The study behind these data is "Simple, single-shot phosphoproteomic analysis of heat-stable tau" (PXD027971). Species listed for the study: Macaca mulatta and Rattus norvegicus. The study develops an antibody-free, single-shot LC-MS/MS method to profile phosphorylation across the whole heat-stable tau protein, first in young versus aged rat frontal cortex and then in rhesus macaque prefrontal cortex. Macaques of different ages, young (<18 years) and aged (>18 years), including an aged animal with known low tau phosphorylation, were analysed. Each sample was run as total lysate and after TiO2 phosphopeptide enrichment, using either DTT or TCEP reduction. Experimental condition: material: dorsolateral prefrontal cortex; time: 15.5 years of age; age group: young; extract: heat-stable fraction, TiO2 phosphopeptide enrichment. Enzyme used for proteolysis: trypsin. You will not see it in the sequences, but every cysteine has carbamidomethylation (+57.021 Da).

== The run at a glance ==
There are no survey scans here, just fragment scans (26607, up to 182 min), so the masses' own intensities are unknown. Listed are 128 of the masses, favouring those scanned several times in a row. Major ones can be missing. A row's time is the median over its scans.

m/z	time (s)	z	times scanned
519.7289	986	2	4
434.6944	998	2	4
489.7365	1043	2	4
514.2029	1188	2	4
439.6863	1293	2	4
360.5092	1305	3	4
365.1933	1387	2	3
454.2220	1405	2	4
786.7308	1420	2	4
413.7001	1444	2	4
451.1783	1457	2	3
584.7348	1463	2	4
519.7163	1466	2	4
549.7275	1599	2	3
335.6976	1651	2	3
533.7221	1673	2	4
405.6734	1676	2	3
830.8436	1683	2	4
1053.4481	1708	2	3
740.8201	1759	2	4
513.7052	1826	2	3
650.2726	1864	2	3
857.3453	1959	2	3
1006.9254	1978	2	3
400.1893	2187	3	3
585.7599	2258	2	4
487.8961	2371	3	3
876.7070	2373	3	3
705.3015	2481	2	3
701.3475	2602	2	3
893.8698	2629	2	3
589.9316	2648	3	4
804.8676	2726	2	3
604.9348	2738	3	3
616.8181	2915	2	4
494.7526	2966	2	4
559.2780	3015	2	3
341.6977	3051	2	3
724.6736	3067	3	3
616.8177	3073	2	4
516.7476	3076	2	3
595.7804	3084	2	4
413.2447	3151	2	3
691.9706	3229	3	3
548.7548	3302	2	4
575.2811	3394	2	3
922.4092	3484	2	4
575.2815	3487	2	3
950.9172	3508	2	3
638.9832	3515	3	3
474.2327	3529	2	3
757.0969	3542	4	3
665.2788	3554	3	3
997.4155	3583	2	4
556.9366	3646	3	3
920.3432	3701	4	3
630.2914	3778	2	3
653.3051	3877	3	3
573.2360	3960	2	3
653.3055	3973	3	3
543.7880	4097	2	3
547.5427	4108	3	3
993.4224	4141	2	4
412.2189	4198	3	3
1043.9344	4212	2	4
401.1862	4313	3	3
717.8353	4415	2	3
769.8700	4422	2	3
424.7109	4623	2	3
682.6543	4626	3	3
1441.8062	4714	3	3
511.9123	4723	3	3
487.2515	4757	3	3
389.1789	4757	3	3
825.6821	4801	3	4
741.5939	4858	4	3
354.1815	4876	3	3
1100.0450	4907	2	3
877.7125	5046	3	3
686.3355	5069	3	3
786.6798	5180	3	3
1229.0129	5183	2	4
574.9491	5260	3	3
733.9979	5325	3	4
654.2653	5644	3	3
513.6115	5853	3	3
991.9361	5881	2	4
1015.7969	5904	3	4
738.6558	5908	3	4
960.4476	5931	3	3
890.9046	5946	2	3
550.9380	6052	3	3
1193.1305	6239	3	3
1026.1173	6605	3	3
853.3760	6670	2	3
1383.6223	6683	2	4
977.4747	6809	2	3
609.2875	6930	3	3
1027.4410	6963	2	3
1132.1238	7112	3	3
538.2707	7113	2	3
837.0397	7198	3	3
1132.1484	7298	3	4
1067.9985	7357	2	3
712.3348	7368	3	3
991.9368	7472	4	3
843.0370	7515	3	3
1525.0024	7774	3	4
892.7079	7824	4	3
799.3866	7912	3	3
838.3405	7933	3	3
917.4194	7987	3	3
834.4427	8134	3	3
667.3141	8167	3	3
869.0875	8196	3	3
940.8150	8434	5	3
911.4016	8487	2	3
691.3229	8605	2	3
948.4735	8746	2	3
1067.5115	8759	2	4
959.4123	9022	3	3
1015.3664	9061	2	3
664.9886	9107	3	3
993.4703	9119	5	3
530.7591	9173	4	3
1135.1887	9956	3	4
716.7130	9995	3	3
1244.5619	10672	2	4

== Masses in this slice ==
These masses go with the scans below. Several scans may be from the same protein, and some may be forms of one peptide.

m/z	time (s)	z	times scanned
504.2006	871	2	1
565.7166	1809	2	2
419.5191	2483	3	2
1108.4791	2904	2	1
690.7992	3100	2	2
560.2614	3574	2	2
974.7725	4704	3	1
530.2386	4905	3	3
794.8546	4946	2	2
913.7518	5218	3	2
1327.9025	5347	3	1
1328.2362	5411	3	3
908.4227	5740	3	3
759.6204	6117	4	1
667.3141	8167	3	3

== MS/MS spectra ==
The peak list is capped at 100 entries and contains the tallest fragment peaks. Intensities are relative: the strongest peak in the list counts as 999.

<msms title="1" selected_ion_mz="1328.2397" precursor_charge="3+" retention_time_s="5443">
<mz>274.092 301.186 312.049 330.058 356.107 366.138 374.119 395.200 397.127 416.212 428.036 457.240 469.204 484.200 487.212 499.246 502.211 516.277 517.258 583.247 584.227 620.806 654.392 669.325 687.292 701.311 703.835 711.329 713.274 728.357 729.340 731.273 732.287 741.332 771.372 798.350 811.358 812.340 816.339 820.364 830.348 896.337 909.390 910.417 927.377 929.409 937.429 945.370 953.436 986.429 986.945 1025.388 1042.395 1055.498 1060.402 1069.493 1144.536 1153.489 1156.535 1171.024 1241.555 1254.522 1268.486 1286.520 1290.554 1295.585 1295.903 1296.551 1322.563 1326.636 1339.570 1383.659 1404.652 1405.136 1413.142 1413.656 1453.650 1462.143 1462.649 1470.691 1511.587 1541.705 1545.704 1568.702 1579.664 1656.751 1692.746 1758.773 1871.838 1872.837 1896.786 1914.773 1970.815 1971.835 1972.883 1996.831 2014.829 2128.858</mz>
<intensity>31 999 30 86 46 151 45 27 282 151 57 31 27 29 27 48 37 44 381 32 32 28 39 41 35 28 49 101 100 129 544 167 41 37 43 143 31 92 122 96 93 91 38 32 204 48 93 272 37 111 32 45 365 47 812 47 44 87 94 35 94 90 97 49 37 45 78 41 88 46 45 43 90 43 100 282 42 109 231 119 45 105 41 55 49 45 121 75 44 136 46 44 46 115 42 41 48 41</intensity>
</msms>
Fragment ions: y3 +GPK (301.186), y4 +N(deam) (416.212), y5 +T (517.258), y7 +PD (729.340), y23^2 (1171.024), y28^2 (1462.143), b3 +EDE (374.119), b4 +K (502.211), b7 +GGD (731.273), b8 +V (830.348), b9 +D (945.370), b10 +D (1060.402), y5-H2O (499.246), y7-H2O (711.329), y8-H2O (798.350), y10-H2O (1055.498), y11-H2O (1156.535), y13-H2O (1326.636), y14-H2O (1383.659), y15-H2O (1470.691), y16-H2O^2 (771.372), y17-H2O (1656.751), y18-NH3 (1758.773), y19-H2O (1872.837), y19-NH3^2 (937.429), y20-NH3 (1972.883), y20-NH3^2 (986.945), y28-H3PO4^2 (1413.142), b3-H2O (356.107), b4-H2O (484.200), b7-H2O (713.274), b8-H2O (812.340), b9-H2O (927.377), b10-H2O (1042.395), b12-H2O (1268.486), b14-NH3 (1511.587), precursor-H3PO4^3 (1295.585), precursor-NH3^3 (1322.563), int(PENQ) (469.204), int(PENQN) (583.247), y28-H3PO4^2 isotope (1413.656), y28^2 isotope (1462.649)
Leading candidate: EDEKGGDVDDPENQNS(ph)ALVDTDASGGLTKESPDTN(deam)GPK, probability 90%
From: A kinase-anchoring proteins AKAP-5 and AKAP-12 calmodulin (CaM)-binding domain-containing protein (EGK_15252, G7MQ44)

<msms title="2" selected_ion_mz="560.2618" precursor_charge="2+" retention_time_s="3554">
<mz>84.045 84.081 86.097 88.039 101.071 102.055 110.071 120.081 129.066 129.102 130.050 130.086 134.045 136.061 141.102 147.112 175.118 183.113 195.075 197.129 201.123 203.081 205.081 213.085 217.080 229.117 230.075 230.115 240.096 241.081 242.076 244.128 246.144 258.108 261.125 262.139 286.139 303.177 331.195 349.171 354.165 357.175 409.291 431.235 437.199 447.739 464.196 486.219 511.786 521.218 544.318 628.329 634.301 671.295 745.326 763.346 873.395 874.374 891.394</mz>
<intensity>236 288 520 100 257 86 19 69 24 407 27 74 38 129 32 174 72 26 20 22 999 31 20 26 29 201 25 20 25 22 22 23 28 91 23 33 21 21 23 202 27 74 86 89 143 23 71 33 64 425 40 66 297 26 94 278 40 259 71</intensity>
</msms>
Fragment ions: y1 +K (147.112), y2 +D (262.139), y3 +S (349.171), y4 +D (464.196), y5 +G (521.218), y6 +L (634.301), y7 +E (763.346), y8 +Q (891.394), b2 +DL (229.117), b3 +Q (357.175), b4 +E (486.219), y1-H2O (129.102), y1-NH3 (130.086), y2-H2O (244.128), y7-H2O (745.326), y8-H2O (873.395), y8-NH3 (874.374), y8-H2O^2 (437.199), a1 (88.039), a2 (201.123), int(QE-H2O) (240.096), int(QE) (258.108), int(LGD) (286.139), immonium E-H2O (84.045), immonium K-NH3 (84.081), immonium L/I (86.097), immonium Q (101.071), immonium E (102.055)
Leading candidate: DLQELGDSDK, probability 99%
From: Neural cell adhesion molecule L1 (L1CAM, A0A5F7ZPX1)

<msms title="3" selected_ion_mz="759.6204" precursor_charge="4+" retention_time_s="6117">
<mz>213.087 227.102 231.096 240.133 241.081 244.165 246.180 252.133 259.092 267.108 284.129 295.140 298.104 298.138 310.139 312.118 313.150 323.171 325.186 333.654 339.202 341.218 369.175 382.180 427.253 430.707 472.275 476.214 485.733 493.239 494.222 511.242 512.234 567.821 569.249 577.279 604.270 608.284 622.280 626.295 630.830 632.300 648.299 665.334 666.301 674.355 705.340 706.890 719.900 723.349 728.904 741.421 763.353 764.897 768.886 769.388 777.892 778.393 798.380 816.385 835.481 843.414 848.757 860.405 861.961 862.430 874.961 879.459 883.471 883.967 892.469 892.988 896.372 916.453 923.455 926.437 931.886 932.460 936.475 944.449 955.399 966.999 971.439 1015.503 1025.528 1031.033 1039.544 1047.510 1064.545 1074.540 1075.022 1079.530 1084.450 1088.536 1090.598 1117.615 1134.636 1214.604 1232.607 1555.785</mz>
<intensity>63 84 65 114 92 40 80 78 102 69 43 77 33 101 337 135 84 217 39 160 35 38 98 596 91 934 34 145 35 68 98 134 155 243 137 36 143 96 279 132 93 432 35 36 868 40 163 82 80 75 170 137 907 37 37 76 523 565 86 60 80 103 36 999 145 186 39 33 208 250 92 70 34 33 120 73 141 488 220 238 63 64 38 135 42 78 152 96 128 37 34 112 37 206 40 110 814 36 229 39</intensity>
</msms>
Fragment ions: y5 (569.249), y6 +P (666.301), y6^2 (333.654), y7 +P (763.353), y7^2 (382.180), y8 +P (860.405), y8^2 (430.707), b11 (1232.607), b12^2 +P (665.334), b14^2 +PQ (777.892), b17^2 +PPD (932.460), b20^2 +PSQ (1088.536), y2-NH3 (267.108), y9-NH3 (971.439), b8-H3PO4 (835.481), b11-H3PO4 (1134.636), b11-H2O (1214.604), b11-H3PO4^2 (567.821), b14-H3PO4^2 (728.904), b14-H2O^2 (768.886), b17-H3PO4^2 (883.471), b17-H2O^2 (923.455), b19-H2O^2 (1015.503), b20-H3PO4^2 (1039.544), b20-H2O^2 (1079.530), int(PD) (213.087), int(PPG) (252.133), int(PSQ-H2O) (295.140), int(PPD) (310.139), int(PSQ) (313.150), int(PPQ) (323.171), int(PPDPS) (494.222), int(PPPGPM) (577.279), int(PPGPMQ) (608.284), int(PPDPSQ) (622.280), int(PPQPPD) (632.300), b14^2 isotope (778.393), b17-H3PO4^2 isotope (883.967)
Leading candidate: RRATLGPT(ph)PTTPPQPPDPSQPPPGPMQH, probability 40%; alternatively RRATLGPTPTT(ph)PPQPPDPSQPPPGPMQH, probability 25%; alternatively RRATLGPTPT(ph)TPPQPPDPSQPPPGPMQH, probability 20%
Positional isomers that this scan does not fully resolve.
From: E3 ubiquitin-protein ligase PPP1R11 (PPP1R11, Q5TM51)

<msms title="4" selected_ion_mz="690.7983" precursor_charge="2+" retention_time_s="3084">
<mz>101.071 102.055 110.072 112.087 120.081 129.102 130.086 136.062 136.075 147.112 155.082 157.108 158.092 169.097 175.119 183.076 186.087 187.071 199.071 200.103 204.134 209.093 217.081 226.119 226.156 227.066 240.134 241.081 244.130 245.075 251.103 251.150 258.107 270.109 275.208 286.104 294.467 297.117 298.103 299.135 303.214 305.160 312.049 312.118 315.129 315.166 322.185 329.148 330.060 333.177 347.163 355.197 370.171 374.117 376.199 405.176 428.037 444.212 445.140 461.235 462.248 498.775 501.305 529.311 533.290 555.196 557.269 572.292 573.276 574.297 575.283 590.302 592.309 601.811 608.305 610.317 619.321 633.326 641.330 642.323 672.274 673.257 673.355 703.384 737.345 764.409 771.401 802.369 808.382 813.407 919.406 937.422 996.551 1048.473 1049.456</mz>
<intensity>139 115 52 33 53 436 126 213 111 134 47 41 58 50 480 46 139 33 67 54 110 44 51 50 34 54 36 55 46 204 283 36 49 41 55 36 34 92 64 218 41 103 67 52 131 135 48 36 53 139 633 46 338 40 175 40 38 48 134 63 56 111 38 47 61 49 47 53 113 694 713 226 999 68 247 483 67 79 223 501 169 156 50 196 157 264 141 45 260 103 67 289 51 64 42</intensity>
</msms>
Fragment ions: y1 +K (147.112), y2 +G (204.134), y3 +E (333.177), y4 +Q (461.235), y5 +F (608.305), y6 +E (737.345), y7 +A (808.382), y8 +E (937.422), b2 +ED (245.075), y1-H2O (129.102), y1-NH3 (130.086), y3-H2O (315.166), y4-NH3 (444.212), y8-H2O (919.406), b2-H2O (227.066), b3-H2O (298.103), a1 (102.055), a2 (217.081), immonium Q (101.071), immonium F (120.081)
Leading candidate: EDAQEAEFQEGK, probability 99%
From: A kinase-anchoring proteins AKAP-5 and AKAP-12 calmodulin (CaM)-binding domain-containing protein (EGK_15252, G7MQ44)

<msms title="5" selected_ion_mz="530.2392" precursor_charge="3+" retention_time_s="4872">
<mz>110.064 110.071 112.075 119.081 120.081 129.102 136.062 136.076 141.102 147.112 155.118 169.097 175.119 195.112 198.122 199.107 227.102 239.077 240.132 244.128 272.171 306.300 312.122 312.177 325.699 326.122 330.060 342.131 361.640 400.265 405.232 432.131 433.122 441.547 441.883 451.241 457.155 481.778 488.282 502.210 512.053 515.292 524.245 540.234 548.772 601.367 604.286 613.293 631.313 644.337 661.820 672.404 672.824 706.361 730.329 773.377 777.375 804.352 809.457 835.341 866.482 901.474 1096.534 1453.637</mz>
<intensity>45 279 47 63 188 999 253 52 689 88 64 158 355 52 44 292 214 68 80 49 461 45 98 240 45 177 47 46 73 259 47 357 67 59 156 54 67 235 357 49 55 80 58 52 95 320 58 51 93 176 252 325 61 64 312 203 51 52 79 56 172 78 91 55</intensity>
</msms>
Fragment ions: y1 +R (175.119), y4 +LAE (488.282), y5 +L (601.367), y6 +A (672.404), y7 +H (809.457), y7^2 (405.232), y8 +G (866.482), y10 +DD (1096.534), y10^2 (548.772), y11^2 +E (613.293), y12^2 +P (661.820), y12^3 (441.547), y11-H2O^2 (604.286), b2-H3PO4 (169.097), a2 (239.077), int(PED) (342.131), int(PEDD) (457.155), immonium H (110.071)
Leading candidate: S(ph)VPEDDGHALLAER, probability 99%
From: A kinase-anchoring proteins AKAP-5 and AKAP-12 calmodulin (CaM)-binding domain-containing protein (EGK_15252, G7MQ44)

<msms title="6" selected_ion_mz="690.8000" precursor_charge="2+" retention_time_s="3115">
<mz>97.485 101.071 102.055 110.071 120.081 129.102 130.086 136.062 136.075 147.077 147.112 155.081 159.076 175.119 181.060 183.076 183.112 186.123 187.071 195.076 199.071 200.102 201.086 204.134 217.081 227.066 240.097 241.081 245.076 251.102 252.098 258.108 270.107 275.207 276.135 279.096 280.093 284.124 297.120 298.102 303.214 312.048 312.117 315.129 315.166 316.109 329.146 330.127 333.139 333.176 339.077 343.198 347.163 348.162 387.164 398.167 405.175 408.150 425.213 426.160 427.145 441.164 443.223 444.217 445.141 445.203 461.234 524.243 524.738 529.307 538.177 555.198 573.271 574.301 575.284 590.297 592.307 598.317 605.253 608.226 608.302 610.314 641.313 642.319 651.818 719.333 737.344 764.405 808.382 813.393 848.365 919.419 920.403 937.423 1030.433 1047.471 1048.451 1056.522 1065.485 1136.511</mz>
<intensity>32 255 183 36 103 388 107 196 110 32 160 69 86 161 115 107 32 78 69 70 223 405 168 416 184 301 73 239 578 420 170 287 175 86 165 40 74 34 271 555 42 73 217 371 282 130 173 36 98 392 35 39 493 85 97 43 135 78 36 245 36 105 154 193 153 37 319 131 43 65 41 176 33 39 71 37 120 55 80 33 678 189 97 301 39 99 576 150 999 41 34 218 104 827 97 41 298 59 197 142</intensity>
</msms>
The same precursor as scan 4. Shared peaks include that scan's y1, y2, y3, y4, y5, y6, y7 and y8.
Fragment ions: y1 +K (147.112), y2 +G (204.134), y3 +E (333.176), y4 +Q (461.234), y5 +F (608.302), y6 +E (737.344), y7 +A (808.382), y8 +E (937.423), y9 +Q (1065.485), y10 +A (1136.511), b2 +ED (245.076), y1-H2O (129.102), y1-NH3 (130.086), y2-H2O (186.123), y3-H2O (315.166), y4-H2O (443.223), y5-H2O (590.297), y6-H2O (719.333), y8-H2O (919.419), y8-NH3 (920.403), y9-H2O (1047.471), y9-NH3 (1048.451), y9-H2O^2 (524.243), b2-H2O (227.066), b3-H2O (298.102), b4-H2O (426.160), b4-NH3 (427.145), b5-H2O (555.198), a1 (102.055), a2 (217.081), int(DA-CO) (159.076), int(EA-H2O) (183.076), int(DA) (187.071), int(AQ) (200.102), int(EA) (201.086), int(QE-H2O) (240.097), int(QE) (258.108), int(FQ) (276.135), int(EAE-H2O) (312.117), int(DAQ) (315.129), int(AQE) (329.146), int(EAE) (330.127), int(EFQ-H2O) (387.164), int(EFQ) (405.175), immonium Q (101.071), immonium F (120.081)
Leading candidate: EDAQEAEFQEGK, probability 99%
From: A kinase-anchoring proteins AKAP-5 and AKAP-12 calmodulin (CaM)-binding domain-containing protein (EGK_15252, G7MQ44)

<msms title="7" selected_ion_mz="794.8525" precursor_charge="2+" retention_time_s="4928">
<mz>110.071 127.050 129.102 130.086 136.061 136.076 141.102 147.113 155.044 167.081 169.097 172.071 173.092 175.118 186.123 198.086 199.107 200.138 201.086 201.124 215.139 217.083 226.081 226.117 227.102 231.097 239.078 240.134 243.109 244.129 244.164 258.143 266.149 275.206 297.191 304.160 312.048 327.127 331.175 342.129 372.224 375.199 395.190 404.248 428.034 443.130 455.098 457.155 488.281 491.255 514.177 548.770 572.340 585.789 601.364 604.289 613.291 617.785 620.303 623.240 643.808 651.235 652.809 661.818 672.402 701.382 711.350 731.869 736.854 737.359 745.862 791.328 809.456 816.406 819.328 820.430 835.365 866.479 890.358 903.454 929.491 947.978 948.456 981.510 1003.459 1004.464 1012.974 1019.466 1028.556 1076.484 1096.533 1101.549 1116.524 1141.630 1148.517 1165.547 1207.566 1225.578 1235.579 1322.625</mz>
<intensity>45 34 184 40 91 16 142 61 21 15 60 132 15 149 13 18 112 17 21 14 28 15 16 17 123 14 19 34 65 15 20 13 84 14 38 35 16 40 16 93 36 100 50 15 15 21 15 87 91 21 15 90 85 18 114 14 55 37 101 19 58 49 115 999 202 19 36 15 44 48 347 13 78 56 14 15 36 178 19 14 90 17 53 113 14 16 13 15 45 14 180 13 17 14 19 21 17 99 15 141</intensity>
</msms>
Same neutral mass as scan 5, in a different charge state. Shared peaks include scan 5's y5, y6, y7, y8, y10, y10^2, y11^2 and y12^2.
Fragment ions: y1 +R (175.118), y2 +E (304.160), y3 +A (375.199), y4 +L (488.281), y5 +L (601.364), y6 +A (672.402), y7 +H (809.456), y8 +G (866.479), y9 +D (981.510), y9^2 (491.255), y10 +D (1096.533), y10^2 (548.770), y11 +E (1225.578), y11^2 (613.291), y12 +P (1322.625), y12^2 (661.818), y13^2 +V (711.350), y11-H2O (1207.566), y11-H2O^2 (604.289), y12-H2O^2 (652.809), b2-H3PO4 (169.097), b3-H3PO4 (266.149), b4-H3PO4 (395.190), b8-H3PO4 (819.328), b9-H3PO4 (890.358), b11-H3PO4 (1116.524), a2 (239.078), precursor-H3PO4^2 (745.862), int(AE-CO) (173.092), int(PE-CO) (199.107), int(AE) (201.086), int(PE) (227.102), int(PED) (342.129), int(PEDD) (457.155), int(PEDDG) (514.177), int(PEDDGH) (651.235), immonium H (110.071)
Leading candidate: S(ph)VPEDDGHALLAER, probability 99%
From: A kinase-anchoring proteins AKAP-5 and AKAP-12 calmodulin (CaM)-binding domain-containing protein (EGK_15252, G7MQ44)

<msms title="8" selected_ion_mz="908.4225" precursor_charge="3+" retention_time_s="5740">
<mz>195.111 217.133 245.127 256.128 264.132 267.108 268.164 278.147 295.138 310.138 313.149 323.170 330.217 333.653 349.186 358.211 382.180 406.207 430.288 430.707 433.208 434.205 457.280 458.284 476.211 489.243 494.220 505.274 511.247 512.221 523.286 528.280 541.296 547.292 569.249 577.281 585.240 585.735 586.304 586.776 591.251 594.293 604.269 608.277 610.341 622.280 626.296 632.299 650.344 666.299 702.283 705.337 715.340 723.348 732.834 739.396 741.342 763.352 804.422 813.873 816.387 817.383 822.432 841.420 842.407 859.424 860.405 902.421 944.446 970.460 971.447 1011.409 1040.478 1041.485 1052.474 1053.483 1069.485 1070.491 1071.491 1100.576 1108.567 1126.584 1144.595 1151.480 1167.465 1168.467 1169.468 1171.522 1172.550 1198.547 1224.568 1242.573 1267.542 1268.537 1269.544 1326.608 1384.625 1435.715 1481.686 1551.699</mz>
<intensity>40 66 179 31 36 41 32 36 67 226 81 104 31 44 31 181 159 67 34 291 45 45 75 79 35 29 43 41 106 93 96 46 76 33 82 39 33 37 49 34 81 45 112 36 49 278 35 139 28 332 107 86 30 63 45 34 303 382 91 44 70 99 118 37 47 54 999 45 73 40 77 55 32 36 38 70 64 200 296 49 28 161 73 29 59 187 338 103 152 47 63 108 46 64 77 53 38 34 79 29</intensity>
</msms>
Fragment ions: y4 (512.221), y5 +G (569.249), y6 +P (666.299), y6^2 (333.653), y7 +P (763.352), y7^2 (382.180), y8 +P (860.405), y8^2 (430.707), y11 +PSQ (1172.550), y11^2 (586.776), y13 +PD (1384.625), y14 +P (1481.686), y14^2 (741.342), y17^2 +PPQ (902.421), y25^2 (1326.608), b6 (541.296), b8 +PT (739.396), b12 (1242.573), b15 +PPD (1551.699), y2-NH3 (267.108), y14-NH3^2 (732.834), b3-H2O (268.164), b6-H2O (523.286), b9-H3PO4 (822.432), b12-H3PO4 (1144.595), b12-H2O (1224.568), int(PP) (195.111), int(GPT) (256.128), int(PSQ-H2O) (295.138), int(PPD) (310.138), int(PSQ) (313.149), int(PPQ) (323.170), int(PPPG) (349.186), int(PPDPS) (494.220), int(PPPGPM) (577.281), int(PPDPSQ) (622.280), int(PPQPPD) (632.299), int(PTT(ph)PPQ) (702.283)
Leading candidate: ATLGPTPTT(ph)PPQPPDPSQPPPGPMQH, probability 85%
From: E3 ubiquitin-protein ligase PPP1R11 (PPP1R11, Q5TM51)

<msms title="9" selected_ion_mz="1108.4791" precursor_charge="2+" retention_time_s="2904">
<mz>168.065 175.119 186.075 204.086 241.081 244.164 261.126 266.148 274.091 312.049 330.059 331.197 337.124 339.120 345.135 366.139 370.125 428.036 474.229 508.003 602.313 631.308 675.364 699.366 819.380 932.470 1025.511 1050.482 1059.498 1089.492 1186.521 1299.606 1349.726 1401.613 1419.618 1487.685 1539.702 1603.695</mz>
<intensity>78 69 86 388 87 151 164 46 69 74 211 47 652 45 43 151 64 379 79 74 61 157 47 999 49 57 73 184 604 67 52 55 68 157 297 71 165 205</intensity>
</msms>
Fragment ions: y2 +PK (244.164), y3 +S (331.197), y6 +PSS (602.313), y7 +P (699.366), b6 (631.308), b8 +ST (819.380), b9 +L (932.470), y12-H3PO4 (1186.521), y13-H3PO4 (1299.606), y15-H3PO4 (1487.685), b14-H3PO4 (1419.618), precursor-H3PO4^2 (1059.498)
Leading candidate: KSASQESTLSDDST(ph)PPSSSPK, probability 35%; alternatively KSASQESTLS(ph)DDSTPPSSSPK, probability 35%; alternatively KSASQESTLSDDS(ph)TPPSSSPK, probability 20%
Positional isomers that this scan does not fully resolve.
From: RCG33781, isoform CRA_b (Samd14, A6HI78, Rattus norvegicus)

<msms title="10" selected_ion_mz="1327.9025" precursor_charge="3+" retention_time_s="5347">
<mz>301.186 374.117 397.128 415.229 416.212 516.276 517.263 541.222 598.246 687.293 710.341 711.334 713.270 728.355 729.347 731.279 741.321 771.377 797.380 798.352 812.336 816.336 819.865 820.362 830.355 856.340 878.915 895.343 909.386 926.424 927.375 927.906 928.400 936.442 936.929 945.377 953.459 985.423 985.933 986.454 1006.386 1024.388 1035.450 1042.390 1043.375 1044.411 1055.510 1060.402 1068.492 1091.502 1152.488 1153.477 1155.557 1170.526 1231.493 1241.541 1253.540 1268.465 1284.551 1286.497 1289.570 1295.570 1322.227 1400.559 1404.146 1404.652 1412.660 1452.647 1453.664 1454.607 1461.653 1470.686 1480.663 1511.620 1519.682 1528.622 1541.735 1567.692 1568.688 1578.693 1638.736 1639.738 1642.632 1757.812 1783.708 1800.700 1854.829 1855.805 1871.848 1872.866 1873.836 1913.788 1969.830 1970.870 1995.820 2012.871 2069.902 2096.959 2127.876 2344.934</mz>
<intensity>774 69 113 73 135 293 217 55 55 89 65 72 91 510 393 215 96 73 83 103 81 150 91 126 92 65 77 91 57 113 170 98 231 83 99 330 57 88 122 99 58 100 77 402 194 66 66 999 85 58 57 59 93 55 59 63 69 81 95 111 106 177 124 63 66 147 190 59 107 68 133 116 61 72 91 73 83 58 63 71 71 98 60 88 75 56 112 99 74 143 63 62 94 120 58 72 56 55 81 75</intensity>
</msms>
Compared with scan 1, the neutral mass is about 1.01 Da lighter. Recurring here: scan 1's b3, b7, b8, b9, b10 and y3. Moved by the same mass, divided by the ion's charge: that scan's y23^2 to 1170.526, y28^2 to 1461.653.
Fragment ions: y3 +GPK (301.186), y4 +N (415.229), y5 +T (516.276), y7 +PD (728.355), y8 +S(ph) (895.343), y9 +E (1024.388), y10 +K (1152.488), y11 +T (1253.540), y14 +GGL (1480.663), y15 +S (1567.692), y16 +A (1638.736), y16^2 (819.865), y18 +TD (1854.829), y18^2 (927.906), y19 +D (1969.830), y19^2 (985.423), y21^2 +LV (1091.502), y23^2 +SA (1170.526), y28^2 (1461.653), b3 +EDE (374.117), b7 (731.279), b8 +V (830.355), b9 +D (945.377), b10 +D (1060.402), b12 +PE (1286.497), b13 +N (1400.559), b14 +Q (1528.622), b15 +N (1642.632), b17 +SA (1800.700), b18 +L (1913.788), b19 +V (2012.871), b20 +D (2127.876), y7-H2O (710.341), y7-NH3 (711.334), y8-H3PO4 (797.380), y9-H3PO4 (926.424), y9-H2O (1006.386), y11-H3PO4 (1155.557), y18-H3PO4^2 (878.915), y19-H3PO4 (1871.848), y19-H3PO4^2 (936.442), y28-H3PO4^2 (1412.660), y28-H2O^2 (1452.647), b5-H2O (541.222), b6-H2O (598.246), b7-H2O (713.270), b8-H2O (812.336), b9-H2O (927.375), b10-H2O (1042.390), b10-NH3 (1043.375), b16-H2O^2 (856.340), b17-NH3 (1783.708), b19-NH3 (1995.820), b31-H3PO4^2 (1578.693), precursor-NH3^3 (1322.227), y16^2 isotope (820.362), y19^2 isotope (985.933), y15 isotope (1568.688), y16 isotope (1639.738), y19-H3PO4 isotope (1872.866)
Leading candidate: EDEKGGDVDDPENQNSALVDTDASGGLTKES(ph)PDTNGPK, probability 99%
From: A kinase-anchoring proteins AKAP-5 and AKAP-12 calmodulin (CaM)-binding domain-containing protein (EGK_15252, G7MQ44)

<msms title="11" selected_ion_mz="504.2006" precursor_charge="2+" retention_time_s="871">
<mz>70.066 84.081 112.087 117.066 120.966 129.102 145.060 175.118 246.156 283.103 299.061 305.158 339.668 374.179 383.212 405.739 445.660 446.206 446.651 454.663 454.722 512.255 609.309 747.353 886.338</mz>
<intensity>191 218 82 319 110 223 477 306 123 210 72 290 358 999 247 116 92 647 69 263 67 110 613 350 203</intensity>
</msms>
Fragment ions: y1 +R (175.118), y2 +A (246.156), y3 +H (383.212), y4 +E (512.255), y5 +P (609.309), y5^2 (305.158), b2 +SG (145.060), y6-H3PO4^2 (339.668), a2 (117.066), immonium P (70.066), immonium R-NH3 (112.087)
Leading candidate: SGSS(ph)PEHAR, probability 98%
From: Coiled-coil domain containing 85A (CCDC85A, A0A1D5QUR1)

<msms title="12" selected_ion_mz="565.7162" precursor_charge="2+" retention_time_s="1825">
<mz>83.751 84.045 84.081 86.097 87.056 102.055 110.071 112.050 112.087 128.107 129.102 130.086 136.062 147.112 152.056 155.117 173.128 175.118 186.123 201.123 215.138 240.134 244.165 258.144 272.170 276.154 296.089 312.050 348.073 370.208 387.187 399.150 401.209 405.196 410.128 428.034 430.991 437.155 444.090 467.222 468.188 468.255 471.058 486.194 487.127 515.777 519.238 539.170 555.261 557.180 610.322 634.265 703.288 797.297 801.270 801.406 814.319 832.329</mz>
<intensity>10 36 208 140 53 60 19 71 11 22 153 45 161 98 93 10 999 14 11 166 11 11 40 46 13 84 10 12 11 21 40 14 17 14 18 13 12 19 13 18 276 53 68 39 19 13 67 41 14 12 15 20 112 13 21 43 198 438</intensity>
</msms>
Fragment ions: y1 +K (147.112), y2 +E (276.154), y3 +E (405.196), y4 +N (519.238), y5 +D (634.265), y6 +S(ph) (801.270), b2 +SL (201.123), y1-H2O (129.102), y1-NH3 (130.086), y2-H2O (258.144), y3-H2O (387.187), y6-H3PO4 (703.288), y7-H3PO4 (832.329), a2 (173.128), int(LES(ph)) (410.128), immonium E-H2O (84.045), immonium K-NH3 (84.081), immonium L/I (86.097), immonium N (87.056), immonium E (102.055)
Leading candidate: SLES(ph)DNEEK, probability 99%
From: Neural cell adhesion molecule L1 (L1CAM, A0A5F7ZPX1)

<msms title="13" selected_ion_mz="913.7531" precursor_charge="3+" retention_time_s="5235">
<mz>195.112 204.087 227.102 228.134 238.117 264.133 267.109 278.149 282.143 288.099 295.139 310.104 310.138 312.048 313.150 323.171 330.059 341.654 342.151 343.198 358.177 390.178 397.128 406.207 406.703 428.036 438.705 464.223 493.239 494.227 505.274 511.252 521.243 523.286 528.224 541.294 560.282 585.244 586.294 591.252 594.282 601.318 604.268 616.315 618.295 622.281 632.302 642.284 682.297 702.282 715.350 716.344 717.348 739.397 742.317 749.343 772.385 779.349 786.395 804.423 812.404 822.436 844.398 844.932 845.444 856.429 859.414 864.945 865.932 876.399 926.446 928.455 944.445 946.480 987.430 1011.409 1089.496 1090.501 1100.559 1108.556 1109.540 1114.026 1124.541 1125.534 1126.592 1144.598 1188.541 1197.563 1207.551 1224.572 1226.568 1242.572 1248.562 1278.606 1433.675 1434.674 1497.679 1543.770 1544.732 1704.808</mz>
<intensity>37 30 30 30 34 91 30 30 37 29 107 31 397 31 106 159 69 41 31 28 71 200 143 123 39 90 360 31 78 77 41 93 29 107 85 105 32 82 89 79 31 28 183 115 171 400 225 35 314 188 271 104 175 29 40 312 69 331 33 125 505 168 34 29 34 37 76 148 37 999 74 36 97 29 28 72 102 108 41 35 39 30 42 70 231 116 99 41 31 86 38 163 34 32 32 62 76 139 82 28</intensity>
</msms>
Against scan 8, the neutral mass is about 15.99 Da heavier. Shared peaks include that scan's b6, b8 and b12. Shifted by that mass, divided by the ion's charge: that scan's y4 to 528.224, y5 to 585.244, y6 to 682.297, y6^2 to 341.654, y7 to 779.349.
Fragment ions: y4 (528.224), y5 +G (585.244), y6 +P (682.297), y6^2 (341.654), y7 +P (779.349), y7^2 (390.178), y8 +P (876.399), y8^2 (438.705), y11 +PSQ (1188.541), y14 +PPD (1497.679), y14^2 (749.343), b4 (343.198), b6 +PT (541.294), b8 +PT (739.397), b12 (1242.572), y2-NH3 (267.109), y4-CH4SO (464.223), y5-CH4SO (521.243), y6-CH4SO (618.295), y7-CH4SO (715.350), y7-CH4SO^2 (358.177), y8-CH4SO (812.404), y8-CH4SO^2 (406.703), y9-NH3 (987.430), y11-CH4SO (1124.541), y14-CH4SO (1433.675), b6-H2O (523.286), b9-H3PO4 (822.436), b12-H3PO4 (1144.598), b12-H2O (1224.572), int(PSQ-H2O) (295.139), int(PPD) (310.138), int(PSQ) (313.150), int(PPQ) (323.171), int(PPDPS) (494.227), int(PPDPSQ) (622.281), int(PPQPPD) (632.302), int(PTT(ph)PPQ) (702.282)
Leading candidate: ATLGPTPTT(ph)PPQPPDPSQPPPGPM(ox)QH, probability 85%
From: E3 ubiquitin-protein ligase PPP1R11 (PPP1R11, Q5TM51)

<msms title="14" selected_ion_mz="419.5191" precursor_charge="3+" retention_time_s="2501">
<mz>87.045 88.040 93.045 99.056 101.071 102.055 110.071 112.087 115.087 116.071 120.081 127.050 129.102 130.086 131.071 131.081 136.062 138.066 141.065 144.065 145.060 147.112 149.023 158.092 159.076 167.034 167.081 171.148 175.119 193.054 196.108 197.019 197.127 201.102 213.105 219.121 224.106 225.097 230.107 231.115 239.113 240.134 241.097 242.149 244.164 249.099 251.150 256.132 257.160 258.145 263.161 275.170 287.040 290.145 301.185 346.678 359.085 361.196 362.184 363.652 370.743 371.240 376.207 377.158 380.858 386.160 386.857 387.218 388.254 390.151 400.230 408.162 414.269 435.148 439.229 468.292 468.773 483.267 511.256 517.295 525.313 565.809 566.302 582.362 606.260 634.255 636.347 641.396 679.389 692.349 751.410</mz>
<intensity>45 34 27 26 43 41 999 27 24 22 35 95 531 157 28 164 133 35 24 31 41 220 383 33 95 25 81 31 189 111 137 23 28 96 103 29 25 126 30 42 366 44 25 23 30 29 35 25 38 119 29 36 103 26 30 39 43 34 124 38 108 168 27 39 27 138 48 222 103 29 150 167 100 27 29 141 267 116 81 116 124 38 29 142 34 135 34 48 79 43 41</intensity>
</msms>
Fragment ions: y1 +K (147.112), y2 +Q (275.170), y3 +L (388.254), y4 +H (525.313), y4^2 (263.161), y6 +PE (751.410), y6^2 (376.207), b2 +HS (225.097), b8^2 (435.148), y1-H2O (129.102), y1-NH3 (130.086), y2-H2O (257.160), y2-NH3 (258.145), y5-H2O (636.347), y8-H3PO4^2 (439.229), y10-H3PO4^2 (511.256), b5-H3PO4 (408.162), b7-H3PO4 (634.255), b8-H3PO4^2 (386.160), precursor-H3PO4^3 (386.857), immonium Q (101.071), immonium E (102.055), immonium H (110.071)
Leading candidate: HSGGS(ph)PEHLQK, probability 98%
From: Coiled-coil domain containing 85A (CCDC85A, A0A1D5QUR1)

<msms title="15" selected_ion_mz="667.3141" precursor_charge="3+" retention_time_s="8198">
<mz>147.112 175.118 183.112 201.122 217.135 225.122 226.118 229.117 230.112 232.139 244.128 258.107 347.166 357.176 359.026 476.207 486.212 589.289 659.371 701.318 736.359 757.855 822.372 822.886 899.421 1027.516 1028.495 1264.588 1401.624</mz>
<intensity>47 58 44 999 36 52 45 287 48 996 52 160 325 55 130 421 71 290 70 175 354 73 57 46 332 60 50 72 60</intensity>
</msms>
Relative to scan 2, the neutral mass is about 880.41 Da heavier. Shared peaks include that scan's b2, b3 and b4. Shifted by that mass: that scan's y1 to 1027.516 (y8 here), y5 to 1401.624 (y12 here).
Fragment ions: y1 +R (175.118), y2 +G (232.139), y3 +D (347.166), y4 +E (476.207), y5 +I (589.289), y6 +F (736.359), y7 +Y (899.421), y8 +K (1027.516), y12 (1401.624), y12^2 (701.318), y13^2 +L (757.855), y14^2 +E (822.372), b2 +DL (229.117), b3 +Q (357.176), b4 +E (486.212), a2 (201.122), int(QE-CO) (230.112), int(DK) (244.128), int(QE) (258.107)
Leading candidate: DLQELGDSDKYFIEDGR, probability 99%
From: Neural cell adhesion molecule L1 (L1CAM, A0A5F7ZPX1)

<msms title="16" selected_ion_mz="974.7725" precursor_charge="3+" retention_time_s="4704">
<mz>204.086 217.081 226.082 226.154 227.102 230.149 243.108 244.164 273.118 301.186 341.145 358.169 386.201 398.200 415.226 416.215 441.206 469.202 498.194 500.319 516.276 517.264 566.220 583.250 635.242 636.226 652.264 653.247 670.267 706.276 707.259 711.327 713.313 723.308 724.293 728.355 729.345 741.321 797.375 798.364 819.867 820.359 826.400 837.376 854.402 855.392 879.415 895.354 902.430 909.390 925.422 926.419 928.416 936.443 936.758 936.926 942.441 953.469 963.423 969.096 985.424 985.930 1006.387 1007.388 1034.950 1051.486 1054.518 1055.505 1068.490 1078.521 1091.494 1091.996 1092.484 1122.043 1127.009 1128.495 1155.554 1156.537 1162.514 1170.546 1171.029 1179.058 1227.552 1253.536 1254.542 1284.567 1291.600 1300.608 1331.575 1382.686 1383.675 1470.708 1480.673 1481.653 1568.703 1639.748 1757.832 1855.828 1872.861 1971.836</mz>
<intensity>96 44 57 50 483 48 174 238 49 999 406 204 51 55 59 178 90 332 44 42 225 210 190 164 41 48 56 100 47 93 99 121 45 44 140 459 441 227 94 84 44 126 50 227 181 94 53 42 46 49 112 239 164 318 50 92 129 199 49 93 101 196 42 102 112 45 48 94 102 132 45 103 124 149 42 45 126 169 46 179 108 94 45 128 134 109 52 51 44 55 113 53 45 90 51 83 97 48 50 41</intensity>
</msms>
Relative to scan 10, this peptide measures about 1059.39 Da lighter. The peaks in common include that scan's y7, y8, y11, y14, y16^2, y19^2, y21^2 and y23^2. Shifted by that mass: that scan's b12 to 227.102 (b2 here), b15 to 583.250 (b5 here), b17 to 741.321 (b7 here), b18 to 854.402 (b8 here), b19 to 953.469 (b9 here).
Fragment ions: y2 +PK (244.164), y3 +G (301.186), y4 +N (415.226), y5 +T (516.276), y7 +PD (728.355), y8 +S(ph) (895.354), y11 +TKE (1253.536), y14 +GGL (1480.673), y16^2 +AS (819.867), y19^2 +DTD (985.424), y20^2 +V (1034.950), y21^2 +L (1091.494), y22^2 +A (1127.009), y23^2 +S (1170.546), y24^2 +N (1227.552), y25^2 +Q (1291.600), b2 +PE (227.102), b3 +N (341.145), b4 +Q (469.202), b5 +N (583.250), b6 +S (670.267), b7 +A (741.321), b8 +L (854.402), b9 +V (953.469), b10 +D (1068.490), b12 +TD (1284.567), b24^2 (1254.542), y2-H2O (226.154), y4-NH3 (398.200), y7-NH3 (711.327), y8-H3PO4 (797.375), y9-H3PO4 (926.419), y9-H2O (1006.387), y10-H3PO4 (1054.518), y11-H3PO4 (1155.554), y14-H3PO4 (1382.686), b5-NH3 (566.220), b6-H2O (652.264), b6-NH3 (653.247), b7-H2O (723.308), b7-NH3 (724.293), b8-NH3 (837.376), b9-NH3 (936.443), b15-H2O (1481.653), b26-NH3^2 (1331.575), a4 (441.206), a8 (826.400), precursor-NH3^3 (969.096), int(DT) (217.081), int(TK) (230.149), int(NQ) (243.108), int(NSA) (273.118), int(NSAL) (386.201), y19^2 isotope (985.930), y21^2 isotope (1091.996)
Leading candidate: PENQNSALVDTDASGGLTKES(ph)PDTNGPK, probability 99%
From: A kinase-anchoring proteins AKAP-5 and AKAP-12 calmodulin (CaM)-binding domain-containing protein (EGK_15252, G7MQ44)

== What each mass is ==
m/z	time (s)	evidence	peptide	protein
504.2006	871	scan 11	SGSS(ph)PEHAR	CCDC85A
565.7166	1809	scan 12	SLES(ph)DNEEK	L1CAM
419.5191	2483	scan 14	HSGGS(ph)PEHLQK	CCDC85A
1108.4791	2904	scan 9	KSASQESTLSDDST(ph)PPSSSPK (site uncertain)	Samd14
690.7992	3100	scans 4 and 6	EDAQEAEFQEGK	A kinase-anchoring proteins AKAP-5 and AKAP-12 calmodulin (CaM)-binding domain-containing protein (G7MQ44)
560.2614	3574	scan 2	DLQELGDSDK	L1CAM
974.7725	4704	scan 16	PENQNSALVDTDASGGLTKES(ph)PDTNGPK	A kinase-anchoring proteins AKAP-5 and AKAP-12 calmodulin (CaM)-binding domain-containing protein (G7MQ44)
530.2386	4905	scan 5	S(ph)VPEDDGHALLAER	A kinase-anchoring proteins AKAP-5 and AKAP-12 calmodulin (CaM)-binding domain-containing protein (G7MQ44)
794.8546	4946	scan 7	S(ph)VPEDDGHALLAER	A kinase-anchoring proteins AKAP-5 and AKAP-12 calmodulin (CaM)-binding domain-containing protein (G7MQ44)
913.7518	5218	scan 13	ATLGPTPTT(ph)PPQPPDPSQPPPGPM(ox)QH	PPP1R11
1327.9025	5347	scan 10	EDEKGGDVDDPENQNSALVDTDASGGLTKES(ph)PDTNGPK	A kinase-anchoring proteins AKAP-5 and AKAP-12 calmodulin (CaM)-binding domain-containing protein (G7MQ44)
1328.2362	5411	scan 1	EDEKGGDVDDPENQNS(ph)ALVDTDASGGLTKESPDTN(deam)GPK	A kinase-anchoring proteins AKAP-5 and AKAP-12 calmodulin (CaM)-binding domain-containing protein (G7MQ44)
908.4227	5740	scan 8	ATLGPTPTT(ph)PPQPPDPSQPPPGPMQH	PPP1R11
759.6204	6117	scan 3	RRATLGPT(ph)PTTPPQPPDPSQPPPGPMQH (site uncertain)	PPP1R11
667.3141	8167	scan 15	DLQELGDSDKYFIEDGR	L1CAM

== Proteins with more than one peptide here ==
- Scans 1, 4, 5, 6, 7, 10 and 16: 4 peptides of A kinase-anchoring proteins AKAP-5 and AKAP-12 calmodulin (CaM)-binding domain-containing protein (EGK_15252, G7MQ44). These scans cover residues 1621-1634, 1644-1681 and 1686-1697 of its 1729 residues.
- Scans 2, 12 and 15: 3 peptides of Neural cell adhesion molecule L1 (L1CAM, A0A5F7ZPX1). These scans cover residues 695-711 and 1314-1322 of its 1393 residues.
- Scans 3, 8 and 13: 2 peptides of E3 ubiquitin-protein ligase PPP1R11 (PPP1R11, Q5TM51). These scans cover residues 99-126 of its 126 residues.
- Scans 11 and 14: 2 peptides of Coiled-coil domain containing 85A (CCDC85A, A0A1D5QUR1). These scans cover residues 319-338 of its 592 residues.